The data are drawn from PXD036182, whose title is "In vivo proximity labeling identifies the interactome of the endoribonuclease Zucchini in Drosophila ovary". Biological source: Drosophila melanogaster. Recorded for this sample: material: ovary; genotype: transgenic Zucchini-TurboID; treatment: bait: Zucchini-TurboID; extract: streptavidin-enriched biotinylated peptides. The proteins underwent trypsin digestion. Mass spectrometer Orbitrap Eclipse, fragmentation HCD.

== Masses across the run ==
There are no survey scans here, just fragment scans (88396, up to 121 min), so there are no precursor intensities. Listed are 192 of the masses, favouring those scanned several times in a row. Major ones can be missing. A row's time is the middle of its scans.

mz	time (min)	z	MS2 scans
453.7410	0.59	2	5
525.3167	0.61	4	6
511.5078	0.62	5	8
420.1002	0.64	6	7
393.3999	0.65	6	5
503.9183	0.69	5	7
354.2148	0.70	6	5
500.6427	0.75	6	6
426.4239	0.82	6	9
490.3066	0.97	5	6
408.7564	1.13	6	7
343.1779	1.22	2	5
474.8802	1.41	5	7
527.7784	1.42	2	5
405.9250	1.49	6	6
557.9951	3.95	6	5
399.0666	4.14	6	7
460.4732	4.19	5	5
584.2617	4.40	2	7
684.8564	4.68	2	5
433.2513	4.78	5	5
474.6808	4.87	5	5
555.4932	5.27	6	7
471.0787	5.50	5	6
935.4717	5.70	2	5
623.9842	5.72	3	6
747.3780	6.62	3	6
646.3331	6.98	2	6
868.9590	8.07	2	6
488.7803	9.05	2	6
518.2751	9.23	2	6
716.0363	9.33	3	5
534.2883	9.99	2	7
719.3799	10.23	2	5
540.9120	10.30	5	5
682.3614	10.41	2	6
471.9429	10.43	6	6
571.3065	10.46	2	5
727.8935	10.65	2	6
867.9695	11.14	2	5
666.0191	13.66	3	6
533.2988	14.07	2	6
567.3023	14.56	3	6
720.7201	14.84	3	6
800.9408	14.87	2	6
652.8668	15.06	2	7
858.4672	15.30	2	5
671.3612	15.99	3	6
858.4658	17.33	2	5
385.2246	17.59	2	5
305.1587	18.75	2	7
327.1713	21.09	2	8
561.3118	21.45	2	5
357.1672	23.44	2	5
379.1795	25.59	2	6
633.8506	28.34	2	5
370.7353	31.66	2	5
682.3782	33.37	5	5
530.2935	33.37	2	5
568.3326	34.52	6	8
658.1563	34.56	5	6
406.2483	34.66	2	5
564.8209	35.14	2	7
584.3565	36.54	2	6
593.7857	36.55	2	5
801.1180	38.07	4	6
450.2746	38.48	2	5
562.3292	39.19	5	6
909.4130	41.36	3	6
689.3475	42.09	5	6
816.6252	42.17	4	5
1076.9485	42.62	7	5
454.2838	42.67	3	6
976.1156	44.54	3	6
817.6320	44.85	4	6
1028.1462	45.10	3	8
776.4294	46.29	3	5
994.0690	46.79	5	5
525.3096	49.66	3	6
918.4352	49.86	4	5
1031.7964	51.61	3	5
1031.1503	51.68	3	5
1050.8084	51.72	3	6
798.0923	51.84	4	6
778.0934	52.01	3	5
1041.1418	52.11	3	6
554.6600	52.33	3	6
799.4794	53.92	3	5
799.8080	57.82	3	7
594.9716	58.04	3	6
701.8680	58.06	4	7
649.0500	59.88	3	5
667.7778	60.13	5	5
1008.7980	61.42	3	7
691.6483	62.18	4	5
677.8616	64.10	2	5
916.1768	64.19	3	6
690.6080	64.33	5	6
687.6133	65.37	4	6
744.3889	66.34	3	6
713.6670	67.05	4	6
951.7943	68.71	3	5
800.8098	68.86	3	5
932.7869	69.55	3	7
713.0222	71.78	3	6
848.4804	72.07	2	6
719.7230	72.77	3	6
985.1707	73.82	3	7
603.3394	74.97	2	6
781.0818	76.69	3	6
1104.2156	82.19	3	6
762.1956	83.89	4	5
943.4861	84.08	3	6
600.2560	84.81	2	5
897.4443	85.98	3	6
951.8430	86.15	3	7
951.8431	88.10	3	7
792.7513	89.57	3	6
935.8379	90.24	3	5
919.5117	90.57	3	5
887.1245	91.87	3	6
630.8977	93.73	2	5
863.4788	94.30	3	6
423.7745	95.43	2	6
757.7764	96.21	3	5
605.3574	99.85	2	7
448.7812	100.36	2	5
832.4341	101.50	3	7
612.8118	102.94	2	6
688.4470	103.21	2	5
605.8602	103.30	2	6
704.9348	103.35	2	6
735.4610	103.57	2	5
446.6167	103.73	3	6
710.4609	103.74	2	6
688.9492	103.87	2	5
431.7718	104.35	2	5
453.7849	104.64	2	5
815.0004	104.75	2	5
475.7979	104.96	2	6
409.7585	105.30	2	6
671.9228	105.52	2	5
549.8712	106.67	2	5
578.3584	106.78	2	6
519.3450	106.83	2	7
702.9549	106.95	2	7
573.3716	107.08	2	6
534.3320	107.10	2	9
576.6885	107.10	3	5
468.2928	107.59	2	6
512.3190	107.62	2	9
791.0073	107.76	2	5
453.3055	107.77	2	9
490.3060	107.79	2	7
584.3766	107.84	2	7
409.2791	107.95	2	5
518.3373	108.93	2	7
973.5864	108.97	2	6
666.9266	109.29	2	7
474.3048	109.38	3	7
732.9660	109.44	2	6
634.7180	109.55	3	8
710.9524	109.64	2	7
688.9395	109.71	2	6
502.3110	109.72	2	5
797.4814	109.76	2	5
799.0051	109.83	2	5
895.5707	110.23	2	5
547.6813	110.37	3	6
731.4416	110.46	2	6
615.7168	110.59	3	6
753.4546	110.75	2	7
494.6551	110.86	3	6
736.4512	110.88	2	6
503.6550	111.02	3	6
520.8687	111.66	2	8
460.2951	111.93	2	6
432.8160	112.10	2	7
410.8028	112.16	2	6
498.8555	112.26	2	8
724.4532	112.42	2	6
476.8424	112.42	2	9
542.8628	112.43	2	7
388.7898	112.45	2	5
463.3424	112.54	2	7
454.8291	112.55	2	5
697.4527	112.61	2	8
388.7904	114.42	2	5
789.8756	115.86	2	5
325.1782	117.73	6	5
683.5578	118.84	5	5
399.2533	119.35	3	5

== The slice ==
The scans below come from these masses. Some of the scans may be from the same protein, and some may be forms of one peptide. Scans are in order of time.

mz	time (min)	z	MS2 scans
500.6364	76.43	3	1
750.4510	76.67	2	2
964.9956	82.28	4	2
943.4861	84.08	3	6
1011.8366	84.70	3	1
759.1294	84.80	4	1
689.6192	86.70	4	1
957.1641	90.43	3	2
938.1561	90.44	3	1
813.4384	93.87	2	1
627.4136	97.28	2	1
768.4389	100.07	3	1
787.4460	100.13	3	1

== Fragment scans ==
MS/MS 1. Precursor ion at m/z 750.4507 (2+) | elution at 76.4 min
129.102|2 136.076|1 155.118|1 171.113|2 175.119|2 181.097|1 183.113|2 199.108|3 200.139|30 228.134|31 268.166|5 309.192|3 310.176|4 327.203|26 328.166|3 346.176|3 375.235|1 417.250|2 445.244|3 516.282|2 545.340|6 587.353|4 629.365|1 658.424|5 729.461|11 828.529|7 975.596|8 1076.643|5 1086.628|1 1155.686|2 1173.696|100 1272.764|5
Sequence: NLVPTFVALGLSLR
Match confidence: 0.99
Could also be: none
Protein: Not1, isoform H (Not1, A0A0B4LEZ3)
Annotated peaks: 171.113 [int(VA)] | 175.119 [y1] | 181.097 [int(PT-H2O)] | 199.108 [int(PT)] | 200.139 [a2] | 228.134 [b2] | 309.192 [b3-H2O] | 310.176 [b3-NH3] | 327.203 [b3] | 328.166 [int(PTF-H2O)] | 346.176 [int(PTF)] | 375.235 [y3] | 445.244 [int(VPTF)] | 516.282 [int(PTFVA)] | 545.340 [y5] | 587.353 [y11^2] | 629.365 [int(PTFVAL)] | 658.424 [y6] | 729.461 [y7] | 828.529 [y8] | 975.596 [y9] | 1076.643 [y10] | 1155.686 [y11-H2O] | 1173.696 [y11] | 1272.764 [y12]

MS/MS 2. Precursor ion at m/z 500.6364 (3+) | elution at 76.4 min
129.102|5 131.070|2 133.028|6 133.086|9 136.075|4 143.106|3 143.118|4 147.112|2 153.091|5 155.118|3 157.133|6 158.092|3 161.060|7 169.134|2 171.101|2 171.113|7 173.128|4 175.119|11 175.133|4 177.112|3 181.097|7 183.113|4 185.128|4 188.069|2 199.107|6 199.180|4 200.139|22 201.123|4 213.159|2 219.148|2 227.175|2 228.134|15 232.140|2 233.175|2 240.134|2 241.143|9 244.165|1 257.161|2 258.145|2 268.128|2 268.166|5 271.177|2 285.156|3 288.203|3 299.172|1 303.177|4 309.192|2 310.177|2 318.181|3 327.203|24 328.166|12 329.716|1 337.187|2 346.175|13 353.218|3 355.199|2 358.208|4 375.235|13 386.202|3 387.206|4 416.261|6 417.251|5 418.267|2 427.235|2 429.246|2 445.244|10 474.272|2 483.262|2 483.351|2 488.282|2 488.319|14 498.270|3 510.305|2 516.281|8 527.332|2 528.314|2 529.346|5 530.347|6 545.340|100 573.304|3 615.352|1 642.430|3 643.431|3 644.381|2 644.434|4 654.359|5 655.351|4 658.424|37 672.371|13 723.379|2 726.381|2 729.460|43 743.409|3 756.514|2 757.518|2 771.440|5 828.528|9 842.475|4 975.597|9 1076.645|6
Same neutral mass as scan 1, at another charge and at about the same time. The peaks in common include scan 1's y1, y3, y5, y6, y7, y8, y9 and y10.
Sequence: NLVPTFVALGLSLR
Match confidence: 0.99
Could also be: none
Protein: Not1, isoform H (Not1, A0A0B4LEZ3)
Annotated peaks: 143.118 [int(VA-CO)] | 157.133 [int(AL-CO)] | 158.092 [y1-NH3] | 171.113 [int(VA)] | 173.128 [int(LS-CO)] | 175.119 [y1] | 181.097 [int(PT-H2O)] | 183.113 [int(LS-H2O)] | 185.128 [int(AL)] | 199.107 [int(PT)] | 200.139 [a2] | 201.123 [int(LS)] | 213.159 [int(LV)] | 228.134 [b2] | 240.134 [int(GLS-H2O)] | 258.145 [int(GLS)] | 271.177 [y2-NH3] | 288.203 [y2] | 309.192 [b3-H2O] | 310.177 [b3-NH3] | 318.181 [int(FVA)] | 327.203 [b3] | 328.166 [int(PTF-H2O)] | 329.716 [y6^2] | 346.175 [int(PTF)] | 358.208 [y3-NH3] | 375.235 [y3] | 445.244 [int(VPTF)] | 488.319 [y4] | 516.281 [int(PTFVA)] | 527.332 [y5-H2O] | 528.314 [y5-NH3] | 545.340 [y5] | 644.381 [a6] | 654.359 [b6-H2O] | 658.424 [y6] | 672.371 [b6] | 729.460 [y7] | 771.440 [b7] | 828.528 [y8] | 842.475 [b8] | 975.597 [y9] | 1076.645 [y10]

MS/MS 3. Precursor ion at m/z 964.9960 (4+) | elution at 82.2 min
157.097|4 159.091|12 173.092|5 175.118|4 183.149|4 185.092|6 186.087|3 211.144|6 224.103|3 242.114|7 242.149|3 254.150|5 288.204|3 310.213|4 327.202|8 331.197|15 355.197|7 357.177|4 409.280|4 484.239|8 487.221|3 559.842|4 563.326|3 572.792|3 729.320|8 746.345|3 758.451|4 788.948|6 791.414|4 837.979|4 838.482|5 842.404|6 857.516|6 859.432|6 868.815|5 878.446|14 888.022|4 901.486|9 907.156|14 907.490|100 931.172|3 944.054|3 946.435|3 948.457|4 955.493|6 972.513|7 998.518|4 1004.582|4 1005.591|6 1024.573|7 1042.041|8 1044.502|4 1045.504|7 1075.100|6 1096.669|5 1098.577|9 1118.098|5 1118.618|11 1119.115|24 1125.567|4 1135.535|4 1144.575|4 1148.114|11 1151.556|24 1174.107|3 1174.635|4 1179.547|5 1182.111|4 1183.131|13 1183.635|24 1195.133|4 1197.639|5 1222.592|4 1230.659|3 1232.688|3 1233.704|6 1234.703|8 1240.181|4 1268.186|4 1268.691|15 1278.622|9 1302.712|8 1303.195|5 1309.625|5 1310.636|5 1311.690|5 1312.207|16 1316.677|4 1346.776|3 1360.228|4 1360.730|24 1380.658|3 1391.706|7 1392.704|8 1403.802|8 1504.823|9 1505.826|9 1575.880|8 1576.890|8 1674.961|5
Sequence: QDLFNQLIPTFLGNHPNSNVILASAWSSNNFQLR at M+1
Match confidence: 0.90
Could also be: none
Protein: Not1, isoform H (Not1, A0A0B4LEZ3)
Annotated peaks: 159.091 [immonium W] | 175.118 [y1] | 288.204 [y2] | 357.177 [b3] | 487.221 [b4-NH3] | 563.326 [y4] | 729.320 [b6-NH3] | 746.345 [b6] | 791.414 [y6] | 842.404 [b7-NH3] | 859.432 [b7] | 878.446 [y7] | 948.457 [y8-NH3] | 955.493 [b8-NH3] | 972.513 [b8] | 1125.567 [b20^2] | 1151.556 [y9] | 1182.111 [b21^2] | 1222.592 [y10] | 1309.625 [y11] | 1310.636 [y11 isotope] | 1380.658 [y12]

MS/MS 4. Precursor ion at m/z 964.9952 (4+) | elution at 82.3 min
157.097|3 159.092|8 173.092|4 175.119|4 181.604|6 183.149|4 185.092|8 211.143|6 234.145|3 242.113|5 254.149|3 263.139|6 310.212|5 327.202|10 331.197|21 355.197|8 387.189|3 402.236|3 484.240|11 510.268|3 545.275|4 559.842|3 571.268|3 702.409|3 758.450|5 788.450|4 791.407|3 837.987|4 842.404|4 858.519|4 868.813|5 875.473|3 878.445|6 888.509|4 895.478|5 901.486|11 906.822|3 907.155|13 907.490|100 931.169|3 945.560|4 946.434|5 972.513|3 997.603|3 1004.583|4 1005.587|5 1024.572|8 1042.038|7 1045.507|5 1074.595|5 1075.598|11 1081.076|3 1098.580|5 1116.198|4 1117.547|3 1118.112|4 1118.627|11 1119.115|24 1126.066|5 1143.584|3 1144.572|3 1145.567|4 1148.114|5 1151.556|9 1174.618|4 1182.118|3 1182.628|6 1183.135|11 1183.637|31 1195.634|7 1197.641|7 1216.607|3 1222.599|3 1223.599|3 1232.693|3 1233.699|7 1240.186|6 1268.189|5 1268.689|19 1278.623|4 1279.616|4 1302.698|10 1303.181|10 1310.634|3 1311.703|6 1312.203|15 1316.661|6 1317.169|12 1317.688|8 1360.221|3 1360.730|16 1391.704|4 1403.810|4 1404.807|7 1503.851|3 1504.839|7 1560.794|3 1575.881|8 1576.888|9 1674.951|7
Sequence: QDLFNQLIPTFLGNHPNSNVILASAWSSNNFQLR at M+1
Match confidence: 0.55
Could also be: none
Protein: Not1, isoform H (Not1, A0A0B4LEZ3), if the peptide is right
Annotated peaks: 159.092 [immonium W] | 175.119 [y1] | 791.407 [y6] | 842.404 [b7-NH3] | 878.445 [y7] | 972.513 [b8] | 1151.556 [y9] | 1182.118 [b21^2] | 1182.628 [b21^2 isotope] | 1183.135 [b21^2 2nd isotope] | 1222.599 [y10] | 1223.599 [y10 isotope] | 1317.688 [b11]

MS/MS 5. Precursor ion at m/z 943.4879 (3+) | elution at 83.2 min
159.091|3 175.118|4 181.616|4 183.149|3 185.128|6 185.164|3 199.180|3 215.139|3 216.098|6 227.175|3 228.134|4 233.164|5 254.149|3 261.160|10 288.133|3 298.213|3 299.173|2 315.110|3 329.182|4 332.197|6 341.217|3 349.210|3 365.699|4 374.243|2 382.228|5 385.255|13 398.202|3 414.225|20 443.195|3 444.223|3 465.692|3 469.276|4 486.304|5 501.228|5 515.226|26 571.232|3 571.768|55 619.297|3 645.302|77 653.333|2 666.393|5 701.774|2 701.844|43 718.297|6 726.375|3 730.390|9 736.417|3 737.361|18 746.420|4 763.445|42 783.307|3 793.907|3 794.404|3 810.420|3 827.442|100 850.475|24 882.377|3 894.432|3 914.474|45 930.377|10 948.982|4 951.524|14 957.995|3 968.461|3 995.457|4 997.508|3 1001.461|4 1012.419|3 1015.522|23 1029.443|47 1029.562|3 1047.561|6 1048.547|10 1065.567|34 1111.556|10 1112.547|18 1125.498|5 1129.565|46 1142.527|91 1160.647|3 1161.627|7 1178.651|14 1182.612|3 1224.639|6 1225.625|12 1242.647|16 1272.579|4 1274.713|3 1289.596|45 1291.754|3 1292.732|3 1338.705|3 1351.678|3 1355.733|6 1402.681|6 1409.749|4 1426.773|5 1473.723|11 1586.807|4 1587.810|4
Sequence: FPAQNC[+57.0215]PDVLFLALLNTSPPM[+15.9949]TPLR
Match confidence: 0.90
Could also be: PFAQNC[+57.0215]PDVLFLALLNTSPPM[+15.9949]TPLR (confidence 0.10)
These differ by one swap of neighbours.
Protein: Not1, isoform H (Not1, A0A0B4LEZ3)
Annotated peaks (top candidate): 175.118 [y1] | 185.128 [int(LA)] | 199.180 [int(LL-CO)] | 216.098 [int(NT)] | 227.175 [int(LL)] | 228.134 [int(LN)] | 233.164 [int(LF-CO)] | 261.160 [int(LF)] | 298.213 [int(LAL)] | 329.182 [int(LNT)] | 332.197 [int(FLA)] | 341.217 [int(LLN)] | 365.699 [y6^2] | 374.243 [int(LFL)] | 382.228 [y7-CH4SO^2] | 385.255 [y3] | 414.225 [y7^2] | 443.195 [int(PPM[+15.9949]T)] | 444.223 [b4] | 469.276 [y4-NH3] | 486.304 [y4] | 571.232 [int(PAQNC[+57.0215])] | 653.333 [int(PPM[+15.9949]TPL)] | 666.393 [y6-CH4SO] | 718.297 [b6] | 730.390 [y6] | 763.445 [y7-CH4SO] | 810.420 [y7-NH3] | 827.442 [y7] | 850.475 [y8-CH4SO] | 914.474 [y8] | 930.377 [b8] | 951.524 [y9-CH4SO] | 997.508 [y9-H2O] | 1012.419 [b9-NH3] | 1015.522 [y9] | 1029.443 [b9] | 1047.561 [y19-NH3^2] | 1065.567 [y10-CH4SO] | 1111.556 [y10-H2O] | 1112.547 [y10-NH3] | 1125.498 [b10-NH3] | 1129.565 [y10] | 1142.527 [b10] | 1178.651 [y11-CH4SO] | 1224.639 [y11-H2O] | 1225.625 [y11-NH3] | 1242.647 [y11] | 1272.579 [b11-NH3] | 1289.596 [b11] | 1338.705 [y12-NH3] | 1355.733 [y12] | 1402.681 [b12] | 1409.749 [y13-NH3] | 1426.773 [y13] | 1473.723 [b13] | 1586.807 [b14] | 1587.810 [b14 isotope]

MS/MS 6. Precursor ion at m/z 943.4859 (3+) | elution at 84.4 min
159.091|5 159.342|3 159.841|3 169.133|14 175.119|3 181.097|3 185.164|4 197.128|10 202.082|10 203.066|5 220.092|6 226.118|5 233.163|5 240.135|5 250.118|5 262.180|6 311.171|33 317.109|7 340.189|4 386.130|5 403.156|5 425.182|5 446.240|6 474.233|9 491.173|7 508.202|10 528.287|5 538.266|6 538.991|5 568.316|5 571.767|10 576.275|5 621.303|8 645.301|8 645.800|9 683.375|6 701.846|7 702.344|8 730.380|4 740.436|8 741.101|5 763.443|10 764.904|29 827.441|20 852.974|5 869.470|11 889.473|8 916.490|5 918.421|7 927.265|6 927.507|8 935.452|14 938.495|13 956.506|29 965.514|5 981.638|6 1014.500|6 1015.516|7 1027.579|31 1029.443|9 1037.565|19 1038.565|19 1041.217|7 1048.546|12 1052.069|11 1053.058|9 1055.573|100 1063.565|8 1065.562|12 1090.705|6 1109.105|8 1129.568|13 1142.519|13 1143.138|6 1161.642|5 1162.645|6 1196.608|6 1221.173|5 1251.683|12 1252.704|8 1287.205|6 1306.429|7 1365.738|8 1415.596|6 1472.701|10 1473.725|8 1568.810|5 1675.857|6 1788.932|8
The same precursor as scan 5. Shared peaks include that scan's b9, b10, b13, y1, y6, y7, y9 and y10.
Sequence: FPAQNC[+57.0215]PDVLFLALLNTSPPM[+15.9949]TPLR
Match confidence: 0.90
Could also be: none
Protein: Not1, isoform H (Not1, A0A0B4LEZ3)
Annotated peaks: 175.119 [y1] | 730.380 [y6] | 763.443 [y7-CH4SO] | 827.441 [y7] | 1015.516 [y9] | 1029.443 [b9] | 1065.562 [y10-CH4SO] | 1129.568 [y10] | 1142.519 [b10] | 1473.725 [b13] | 1568.810 [b14-H2O]

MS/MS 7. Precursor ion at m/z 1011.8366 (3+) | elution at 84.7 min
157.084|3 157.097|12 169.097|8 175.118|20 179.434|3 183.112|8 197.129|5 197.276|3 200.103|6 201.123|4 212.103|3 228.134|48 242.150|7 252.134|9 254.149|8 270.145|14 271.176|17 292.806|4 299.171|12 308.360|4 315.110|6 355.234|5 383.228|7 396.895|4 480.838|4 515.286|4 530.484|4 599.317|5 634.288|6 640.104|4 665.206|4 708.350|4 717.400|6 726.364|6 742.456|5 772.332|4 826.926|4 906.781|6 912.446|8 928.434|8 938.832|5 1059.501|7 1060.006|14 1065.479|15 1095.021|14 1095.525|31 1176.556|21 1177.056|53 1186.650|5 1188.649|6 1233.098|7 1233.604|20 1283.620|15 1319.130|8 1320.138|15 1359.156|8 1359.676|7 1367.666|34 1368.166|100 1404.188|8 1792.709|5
Sequence: VGAAPATLYAVYSEFARSIPGFQQMSDR at M+1
Match confidence: 0.90
Could also be: none
Protein: Not1, isoform H (Not1, A0A0B4LEZ3)
Annotated peaks: 157.097 [b2] | 175.118 [y1] | 200.103 [int(GAA)] | 228.134 [b3] | 252.134 [int(PAT-H2O)] | 270.145 [int(PAT)] | 271.176 [a4] | 299.171 [b4] | 383.228 [int(PATL)] | 928.434 [y16^2] | 1059.501 [y18^2] | 1060.006 [y18^2 isotope] | 1065.479 [y9] | 1095.021 [y19^2] | 1095.525 [y19^2 isotope] | 1176.556 [y20^2] | 1177.056 [y20^2 isotope] | 1233.098 [y21^2] | 1233.604 [y21^2 isotope] | 1283.620 [y22^2] | 1319.130 [y23^2] | 1320.138 [b25-NH3^2] | 1359.156 [y24-NH3^2] | 1367.666 [y24^2] | 1368.166 [y24^2 isotope]

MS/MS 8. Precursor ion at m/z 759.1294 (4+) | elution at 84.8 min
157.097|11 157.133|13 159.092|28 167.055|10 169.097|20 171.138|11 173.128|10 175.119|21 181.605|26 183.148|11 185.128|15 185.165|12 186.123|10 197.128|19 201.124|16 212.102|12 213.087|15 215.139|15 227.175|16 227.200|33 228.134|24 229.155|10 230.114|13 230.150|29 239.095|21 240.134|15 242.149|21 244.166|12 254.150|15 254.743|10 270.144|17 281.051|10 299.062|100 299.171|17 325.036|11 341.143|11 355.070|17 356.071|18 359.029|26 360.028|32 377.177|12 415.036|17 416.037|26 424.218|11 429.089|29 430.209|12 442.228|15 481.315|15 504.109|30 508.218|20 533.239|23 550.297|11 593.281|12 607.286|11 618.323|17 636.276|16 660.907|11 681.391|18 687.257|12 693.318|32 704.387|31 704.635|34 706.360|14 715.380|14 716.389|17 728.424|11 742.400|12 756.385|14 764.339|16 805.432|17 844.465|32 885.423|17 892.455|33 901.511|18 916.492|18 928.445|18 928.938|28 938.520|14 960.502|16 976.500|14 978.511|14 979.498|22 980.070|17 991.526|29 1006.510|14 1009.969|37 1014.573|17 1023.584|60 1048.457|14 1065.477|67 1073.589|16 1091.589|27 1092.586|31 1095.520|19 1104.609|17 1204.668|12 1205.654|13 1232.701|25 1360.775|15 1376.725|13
Sequence: VGAAPATLYAVYSEFARSIPGFQQMSDR at M+1
Match confidence: 0.90
Could also be: none
Protein: Not1, isoform H (Not1, A0A0B4LEZ3)
Annotated peaks: 157.097 [b2] | 175.119 [y1] | 228.134 [b3] | 299.171 [b4] | 377.177 [y3] | 508.218 [y4] | 533.239 [y9^2] | 550.297 [b7-H2O] | 636.276 [y5] | 681.391 [b8] | 764.339 [y6] | 844.465 [b9] | 928.445 [y16^2] | 1009.969 [y17^2] | 1048.457 [y9-NH3] | 1065.477 [y9]

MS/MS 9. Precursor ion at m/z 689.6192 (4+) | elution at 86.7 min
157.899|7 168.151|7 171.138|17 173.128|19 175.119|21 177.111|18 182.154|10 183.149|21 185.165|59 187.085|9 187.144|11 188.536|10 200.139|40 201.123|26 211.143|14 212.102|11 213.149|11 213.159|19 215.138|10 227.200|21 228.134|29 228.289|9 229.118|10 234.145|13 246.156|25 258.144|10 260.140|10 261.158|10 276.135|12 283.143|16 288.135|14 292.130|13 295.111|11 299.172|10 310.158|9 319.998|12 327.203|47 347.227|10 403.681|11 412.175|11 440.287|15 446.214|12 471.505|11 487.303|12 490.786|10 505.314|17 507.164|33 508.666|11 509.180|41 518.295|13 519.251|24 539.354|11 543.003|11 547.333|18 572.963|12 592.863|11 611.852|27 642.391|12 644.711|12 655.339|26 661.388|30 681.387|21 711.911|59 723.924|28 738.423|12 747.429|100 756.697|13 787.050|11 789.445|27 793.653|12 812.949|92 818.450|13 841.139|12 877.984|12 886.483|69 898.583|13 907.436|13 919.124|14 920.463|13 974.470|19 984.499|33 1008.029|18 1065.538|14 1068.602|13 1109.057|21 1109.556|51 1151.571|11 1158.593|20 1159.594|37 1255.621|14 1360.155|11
Sequence: VINIVSDNEFMATVELLGRLTQHR
Match confidence: 0.99
Could also be: none
Protein: Not1, isoform H (Not1, A0A0B4LEZ3)
Annotated peaks: 175.119 [y1] | 185.165 [a2] | 213.159 [b2] | 327.203 [b3] | 440.287 [b4] | 490.786 [y8^2] | 539.354 [b5] | 547.333 [y9^2] | 611.852 [y10^2] | 661.388 [y11^2] | 711.911 [y12^2] | 738.423 [y13-H2O^2] | 747.429 [y13^2] | 812.949 [y14^2] | 886.483 [y15^2] | 984.499 [b9] | 1008.029 [y17^2] | 1065.538 [y18^2] | 1109.057 [y19^2] | 1109.556 [y19^2 isotope] | 1158.593 [y20^2]

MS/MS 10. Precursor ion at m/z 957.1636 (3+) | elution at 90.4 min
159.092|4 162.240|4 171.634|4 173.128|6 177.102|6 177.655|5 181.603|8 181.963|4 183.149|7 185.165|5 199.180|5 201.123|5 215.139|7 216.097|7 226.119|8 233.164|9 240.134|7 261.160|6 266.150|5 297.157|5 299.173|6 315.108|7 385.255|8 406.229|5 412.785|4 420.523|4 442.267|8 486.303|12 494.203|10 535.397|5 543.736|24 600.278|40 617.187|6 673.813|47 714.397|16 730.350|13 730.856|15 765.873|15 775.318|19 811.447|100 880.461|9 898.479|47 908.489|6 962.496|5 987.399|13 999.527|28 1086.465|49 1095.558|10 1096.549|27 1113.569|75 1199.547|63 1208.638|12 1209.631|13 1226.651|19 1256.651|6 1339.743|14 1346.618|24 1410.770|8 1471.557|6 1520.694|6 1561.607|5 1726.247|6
Sequence: unidentified

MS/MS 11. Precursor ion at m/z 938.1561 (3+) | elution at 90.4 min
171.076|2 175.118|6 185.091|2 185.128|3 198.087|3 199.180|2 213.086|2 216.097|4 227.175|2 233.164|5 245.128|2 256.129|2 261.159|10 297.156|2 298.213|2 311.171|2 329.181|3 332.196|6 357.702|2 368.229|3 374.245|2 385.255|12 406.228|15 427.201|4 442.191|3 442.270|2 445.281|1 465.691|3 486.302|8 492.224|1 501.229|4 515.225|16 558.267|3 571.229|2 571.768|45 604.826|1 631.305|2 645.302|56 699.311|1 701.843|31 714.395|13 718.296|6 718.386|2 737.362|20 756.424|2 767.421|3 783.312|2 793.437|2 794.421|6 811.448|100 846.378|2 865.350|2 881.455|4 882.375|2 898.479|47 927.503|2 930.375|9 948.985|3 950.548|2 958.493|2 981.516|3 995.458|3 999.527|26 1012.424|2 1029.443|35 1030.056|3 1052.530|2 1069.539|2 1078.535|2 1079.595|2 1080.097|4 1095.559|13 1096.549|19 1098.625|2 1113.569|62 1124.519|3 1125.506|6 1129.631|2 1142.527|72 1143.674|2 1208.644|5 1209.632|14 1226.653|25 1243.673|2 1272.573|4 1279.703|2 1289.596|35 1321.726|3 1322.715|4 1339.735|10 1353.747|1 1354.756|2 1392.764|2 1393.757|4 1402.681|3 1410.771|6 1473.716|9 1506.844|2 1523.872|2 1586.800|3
Compared with scan 6, the neutral mass is about 15.99 Da lighter. Shared peaks include that scan's b9, b10, b13 and y1. Moved by the same mass: scan 6's y6 to 714.395, y7 to 811.448, y9 to 999.527, y10 to 1113.569.
Sequence: FPAQNC[+57.0215]PDVLFLALLNTSPPMTPLR
Match confidence: 0.95
Could also be: none
Protein: Not1, isoform H (Not1, A0A0B4LEZ3)
Annotated peaks: 175.118 [y1] | 185.091 [int(SP)] | 185.128 [int(LA)] | 198.087 [int(NT-H2O)] | 199.180 [int(LL-CO)] | 213.086 [int(PD)] | 216.097 [int(NT)] | 227.175 [int(LL)] | 233.164 [int(LF-CO)] | 245.128 [b2] | 261.159 [int(LF)] | 297.156 [int(PAQ)] | 298.213 [int(LAL)] | 311.171 [int(LNT-H2O)] | 329.181 [int(LNT)] | 332.196 [int(FLA)] | 357.702 [y6^2] | 368.229 [y3-NH3] | 374.245 [int(LFL)] | 385.255 [y3] | 406.228 [y7^2] | 427.201 [b4-NH3] | 445.281 [int(LFLA)] | 486.302 [y4] | 558.267 [b5] | 571.229 [int(PAQNC[+57.0215])] | 604.826 [y11-H2O^2] | 714.395 [y6] | 718.296 [b6] | 793.437 [y7-H2O] | 794.421 [y7-NH3] | 811.448 [y7] | 881.455 [y8-NH3] | 898.479 [y8] | 930.375 [b8] | 981.516 [y9-H2O] | 999.527 [y9] | 1012.424 [b9-NH3] | 1029.443 [b9] | 1095.559 [y10-H2O] | 1096.549 [y10-NH3] | 1113.569 [y10] | 1124.519 [b10-H2O] | 1125.506 [b10-NH3] | 1142.527 [b10] | 1208.644 [y11-H2O] | 1209.632 [y11-NH3] | 1226.653 [y11] | 1272.573 [b11-NH3] | 1289.596 [b11] | 1321.726 [y12-H2O] | 1322.715 [y12-NH3] | 1339.735 [y12] | 1392.764 [y13-H2O] | 1393.757 [y13-NH3] | 1402.681 [b12] | 1410.771 [y13] | 1473.716 [b13] | 1506.844 [y14-NH3] | 1586.800 [b14]

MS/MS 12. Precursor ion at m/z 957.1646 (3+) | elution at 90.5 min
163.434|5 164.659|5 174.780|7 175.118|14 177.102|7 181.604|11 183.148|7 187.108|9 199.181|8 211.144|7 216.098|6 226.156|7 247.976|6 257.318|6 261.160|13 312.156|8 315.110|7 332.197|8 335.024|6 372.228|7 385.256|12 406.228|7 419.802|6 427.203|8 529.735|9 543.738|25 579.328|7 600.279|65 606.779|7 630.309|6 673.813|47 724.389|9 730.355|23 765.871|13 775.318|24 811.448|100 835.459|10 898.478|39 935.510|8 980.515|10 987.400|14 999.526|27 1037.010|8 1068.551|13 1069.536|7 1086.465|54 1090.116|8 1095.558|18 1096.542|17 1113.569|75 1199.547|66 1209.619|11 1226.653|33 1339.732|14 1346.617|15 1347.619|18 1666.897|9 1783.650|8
Sequence: not identified

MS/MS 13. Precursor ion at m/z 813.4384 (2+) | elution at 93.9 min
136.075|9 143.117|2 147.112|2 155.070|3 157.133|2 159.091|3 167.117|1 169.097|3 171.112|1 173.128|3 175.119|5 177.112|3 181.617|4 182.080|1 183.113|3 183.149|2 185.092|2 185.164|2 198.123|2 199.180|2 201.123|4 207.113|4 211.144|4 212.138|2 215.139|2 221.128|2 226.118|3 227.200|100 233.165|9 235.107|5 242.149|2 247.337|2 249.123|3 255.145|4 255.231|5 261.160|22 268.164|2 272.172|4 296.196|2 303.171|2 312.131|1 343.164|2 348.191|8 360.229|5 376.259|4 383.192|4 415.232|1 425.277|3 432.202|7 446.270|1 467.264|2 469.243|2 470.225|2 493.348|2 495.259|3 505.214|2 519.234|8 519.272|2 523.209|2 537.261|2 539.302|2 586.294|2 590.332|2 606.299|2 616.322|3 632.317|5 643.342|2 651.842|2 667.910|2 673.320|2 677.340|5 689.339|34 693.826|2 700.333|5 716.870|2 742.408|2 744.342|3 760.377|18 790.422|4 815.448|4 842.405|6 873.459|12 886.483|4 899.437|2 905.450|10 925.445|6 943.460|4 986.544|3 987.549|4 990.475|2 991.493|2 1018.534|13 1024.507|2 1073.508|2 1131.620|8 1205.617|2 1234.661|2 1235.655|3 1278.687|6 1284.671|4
Sequence: SFLFIIDLAC[+57.0215]LASR
Match confidence: 0.99
Could also be: none
Protein: Not1, isoform H (Not1, A0A0B4LEZ3)
Annotated peaks: 175.119 [y1] | 207.113 [a2] | 235.107 [b2] | 348.191 [b3] | 446.270 [y4] | 467.264 [a4] | 495.259 [b4] | 590.332 [b5-H2O] | 606.299 [y5] | 677.340 [y6] | 790.422 [y7] | 905.450 [y8] | 1018.534 [y9] | 1131.620 [y10] | 1278.687 [y11]

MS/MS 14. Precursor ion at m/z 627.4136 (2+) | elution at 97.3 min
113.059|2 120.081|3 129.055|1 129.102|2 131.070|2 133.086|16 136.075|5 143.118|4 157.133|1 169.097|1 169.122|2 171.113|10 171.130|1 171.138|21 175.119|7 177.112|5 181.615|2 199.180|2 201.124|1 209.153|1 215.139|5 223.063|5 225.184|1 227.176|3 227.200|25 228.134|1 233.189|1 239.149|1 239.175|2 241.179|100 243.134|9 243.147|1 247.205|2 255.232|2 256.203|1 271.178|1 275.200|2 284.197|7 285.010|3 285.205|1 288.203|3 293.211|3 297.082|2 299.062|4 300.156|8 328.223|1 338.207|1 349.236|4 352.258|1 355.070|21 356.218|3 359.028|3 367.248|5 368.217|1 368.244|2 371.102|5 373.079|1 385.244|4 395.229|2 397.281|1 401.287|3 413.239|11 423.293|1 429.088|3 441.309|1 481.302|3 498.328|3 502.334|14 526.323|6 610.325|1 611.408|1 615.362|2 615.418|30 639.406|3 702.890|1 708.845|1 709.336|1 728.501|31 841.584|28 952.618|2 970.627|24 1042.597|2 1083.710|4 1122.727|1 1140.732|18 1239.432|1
Sequence: IGLELLLTILR
Match confidence: 0.99
Could also be: none
Protein: Not1, isoform H (Not1, A0A0B4LEZ3)
Annotated peaks: 143.118 [a2] | 171.113 [b2] | 175.119 [y1] | 256.203 [a3] | 271.178 [y2-NH3] | 284.197 [b3] | 288.203 [y2] | 300.156 [int(GLE)] | 328.223 [int(LLT)] | 338.207 [int(LEL-H2O)] | 356.218 [int(LEL)] | 385.244 [a4] | 395.229 [b4-H2O] | 401.287 [y3] | 413.239 [b4] | 441.309 [int(LLLT)] | 498.328 [a5] | 502.334 [y4] | 526.323 [b5] | 611.408 [a6] | 615.418 [y5] | 639.406 [b6] | 728.501 [y6] | 841.584 [y7] | 952.618 [y8-H2O] | 970.627 [y8] | 1083.710 [y9] | 1122.727 [y10-H2O] | 1140.732 [y10]

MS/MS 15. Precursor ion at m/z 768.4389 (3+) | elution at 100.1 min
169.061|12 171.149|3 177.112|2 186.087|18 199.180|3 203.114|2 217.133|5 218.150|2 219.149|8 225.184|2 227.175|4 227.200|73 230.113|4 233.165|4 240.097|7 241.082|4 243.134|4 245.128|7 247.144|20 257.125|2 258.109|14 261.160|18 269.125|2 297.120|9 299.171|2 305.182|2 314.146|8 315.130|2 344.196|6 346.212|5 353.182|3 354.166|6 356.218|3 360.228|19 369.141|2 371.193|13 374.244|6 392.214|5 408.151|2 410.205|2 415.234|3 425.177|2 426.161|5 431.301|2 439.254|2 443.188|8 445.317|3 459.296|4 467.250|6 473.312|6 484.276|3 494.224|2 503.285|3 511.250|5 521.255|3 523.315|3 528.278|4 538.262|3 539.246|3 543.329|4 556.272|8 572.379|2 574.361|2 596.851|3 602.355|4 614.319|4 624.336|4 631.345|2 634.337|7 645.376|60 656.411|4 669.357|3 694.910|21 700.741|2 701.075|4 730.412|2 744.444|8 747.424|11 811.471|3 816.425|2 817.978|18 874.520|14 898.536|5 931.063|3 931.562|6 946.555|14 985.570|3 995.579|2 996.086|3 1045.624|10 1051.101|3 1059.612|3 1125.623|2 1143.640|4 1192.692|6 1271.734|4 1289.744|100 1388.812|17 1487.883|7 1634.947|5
Sequence: GQQELLFVVPFVAKILESSAK
Match confidence: 0.99
Could also be: none
Protein: Not1, isoform H (Not1, A0A0B4LEZ3)
Annotated peaks: 169.061 [b2-NH3] | 186.087 [b2] | 199.180 [int(LL-CO)] | 217.133 [int(PF-CO)] | 218.150 [y2] | 219.149 [int(FV-CO)] | 227.175 [int(LL)] | 230.113 [int(QE-CO)] | 233.165 [int(LF-CO)] | 240.097 [int(QE-H2O)] | 243.134 [int(EL)] | 245.128 [int(PF)] | 247.144 [int(FV)] | 257.125 [int(QQ)] | 258.109 [int(QE)] | 261.160 [int(LF)] | 297.120 [b3-NH3] | 305.182 [y3] | 314.146 [b3] | 344.196 [int(VPF)] | 346.212 [int(FVV)] | 353.182 [int(QEL-H2O)] | 356.218 [int(ELL)] | 360.228 [int(LFV)] | 371.193 [int(QEL)] | 374.244 [int(LLF)] | 392.214 [y4] | 415.234 [int(PFVA)] | 425.177 [b4-H2O] | 426.161 [b4-NH3] | 443.188 [b4] | 459.296 [int(LFVV)] | 473.312 [int(LLFV)] | 484.276 [int(QELL)] | 503.285 [int(ELLF)] | 521.255 [y5] | 523.315 [y10^2] | 528.278 [a5] | 538.262 [b5-H2O] | 539.246 [b5-NH3] | 543.329 [int(PFVAK)] | 556.272 [b5] | 596.851 [y11^2] | 634.337 [y6] | 645.376 [y12^2] | 656.411 [int(PFVAKI)] | 669.357 [b6] | 694.910 [y13^2] | 744.444 [y14^2] | 747.424 [y7] | 816.425 [b7] | 817.978 [y15^2] | 874.520 [y16^2] | 931.063 [y17^2] | 931.562 [y17^2 isotope] | 946.555 [y9] | 995.579 [y18^2] | 996.086 [y18^2 isotope] | 1045.624 [y10] | 1051.101 [y19-NH3^2] | 1059.612 [y19^2] | 1192.692 [y11] | 1271.734 [y12-H2O] | 1289.744 [y12] | 1388.812 [y13] | 1487.883 [y14] | 1634.947 [y15]

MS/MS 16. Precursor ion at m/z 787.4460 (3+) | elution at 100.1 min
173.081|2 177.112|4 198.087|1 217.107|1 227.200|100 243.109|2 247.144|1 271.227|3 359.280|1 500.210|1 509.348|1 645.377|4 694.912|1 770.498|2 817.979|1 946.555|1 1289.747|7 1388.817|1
Sequence: [+57.0215]-GQQELLFVVPFVAKILESSAK
Match confidence: 0.35
Could also be: none
Protein: Not1, isoform H (Not1, A0A0B4LEZ3), if the peptide is right
Annotated peaks: 243.109 [b2] | 500.210 [b4] | 645.377 [y12^2] | 694.912 [y13^2] | 817.979 [y15^2] | 946.555 [y9] | 1289.747 [y12] | 1388.817 [y13]

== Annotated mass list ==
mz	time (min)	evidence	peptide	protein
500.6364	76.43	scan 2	NLVPTFVALGLSLR	Not1
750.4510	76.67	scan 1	NLVPTFVALGLSLR	Not1
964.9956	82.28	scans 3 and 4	QDLFNQLIPTFLGNHPNSNVILASAWSSNNFQLR at M+1	Not1
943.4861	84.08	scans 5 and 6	FPAQNC[+57.0215]PDVLFLALLNTSPPM[+15.9949]TPLR	Not1
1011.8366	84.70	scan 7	VGAAPATLYAVYSEFARSIPGFQQMSDR at M+1	Not1
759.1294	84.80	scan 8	VGAAPATLYAVYSEFARSIPGFQQMSDR at M+1	Not1
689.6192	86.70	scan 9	VINIVSDNEFMATVELLGRLTQHR	Not1
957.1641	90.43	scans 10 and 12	unknown	-
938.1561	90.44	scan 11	FPAQNC[+57.0215]PDVLFLALLNTSPPMTPLR	Not1
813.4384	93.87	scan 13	SFLFIIDLAC[+57.0215]LASR	Not1
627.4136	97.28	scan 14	IGLELLLTILR	Not1
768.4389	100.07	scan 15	GQQELLFVVPFVAKILESSAK	Not1
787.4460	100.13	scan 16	[+57.0215]-GQQELLFVVPFVAKILESSAK (only a guess)	Not1, if the peptide is right

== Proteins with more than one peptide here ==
- Scans 1, 2, 3, 5, 6, 7, 8, 9, 11, 13, 14 and 15: 8 peptides of Not1, isoform H (Not1, A0A0B4LEZ3). These scans cover residues 453-463, 557-615, 658-671, 998-1011, 1293-1313, 1676-1703 and 1892-1915 of its 2511 residues. Scans 4 and 16 may belong here too.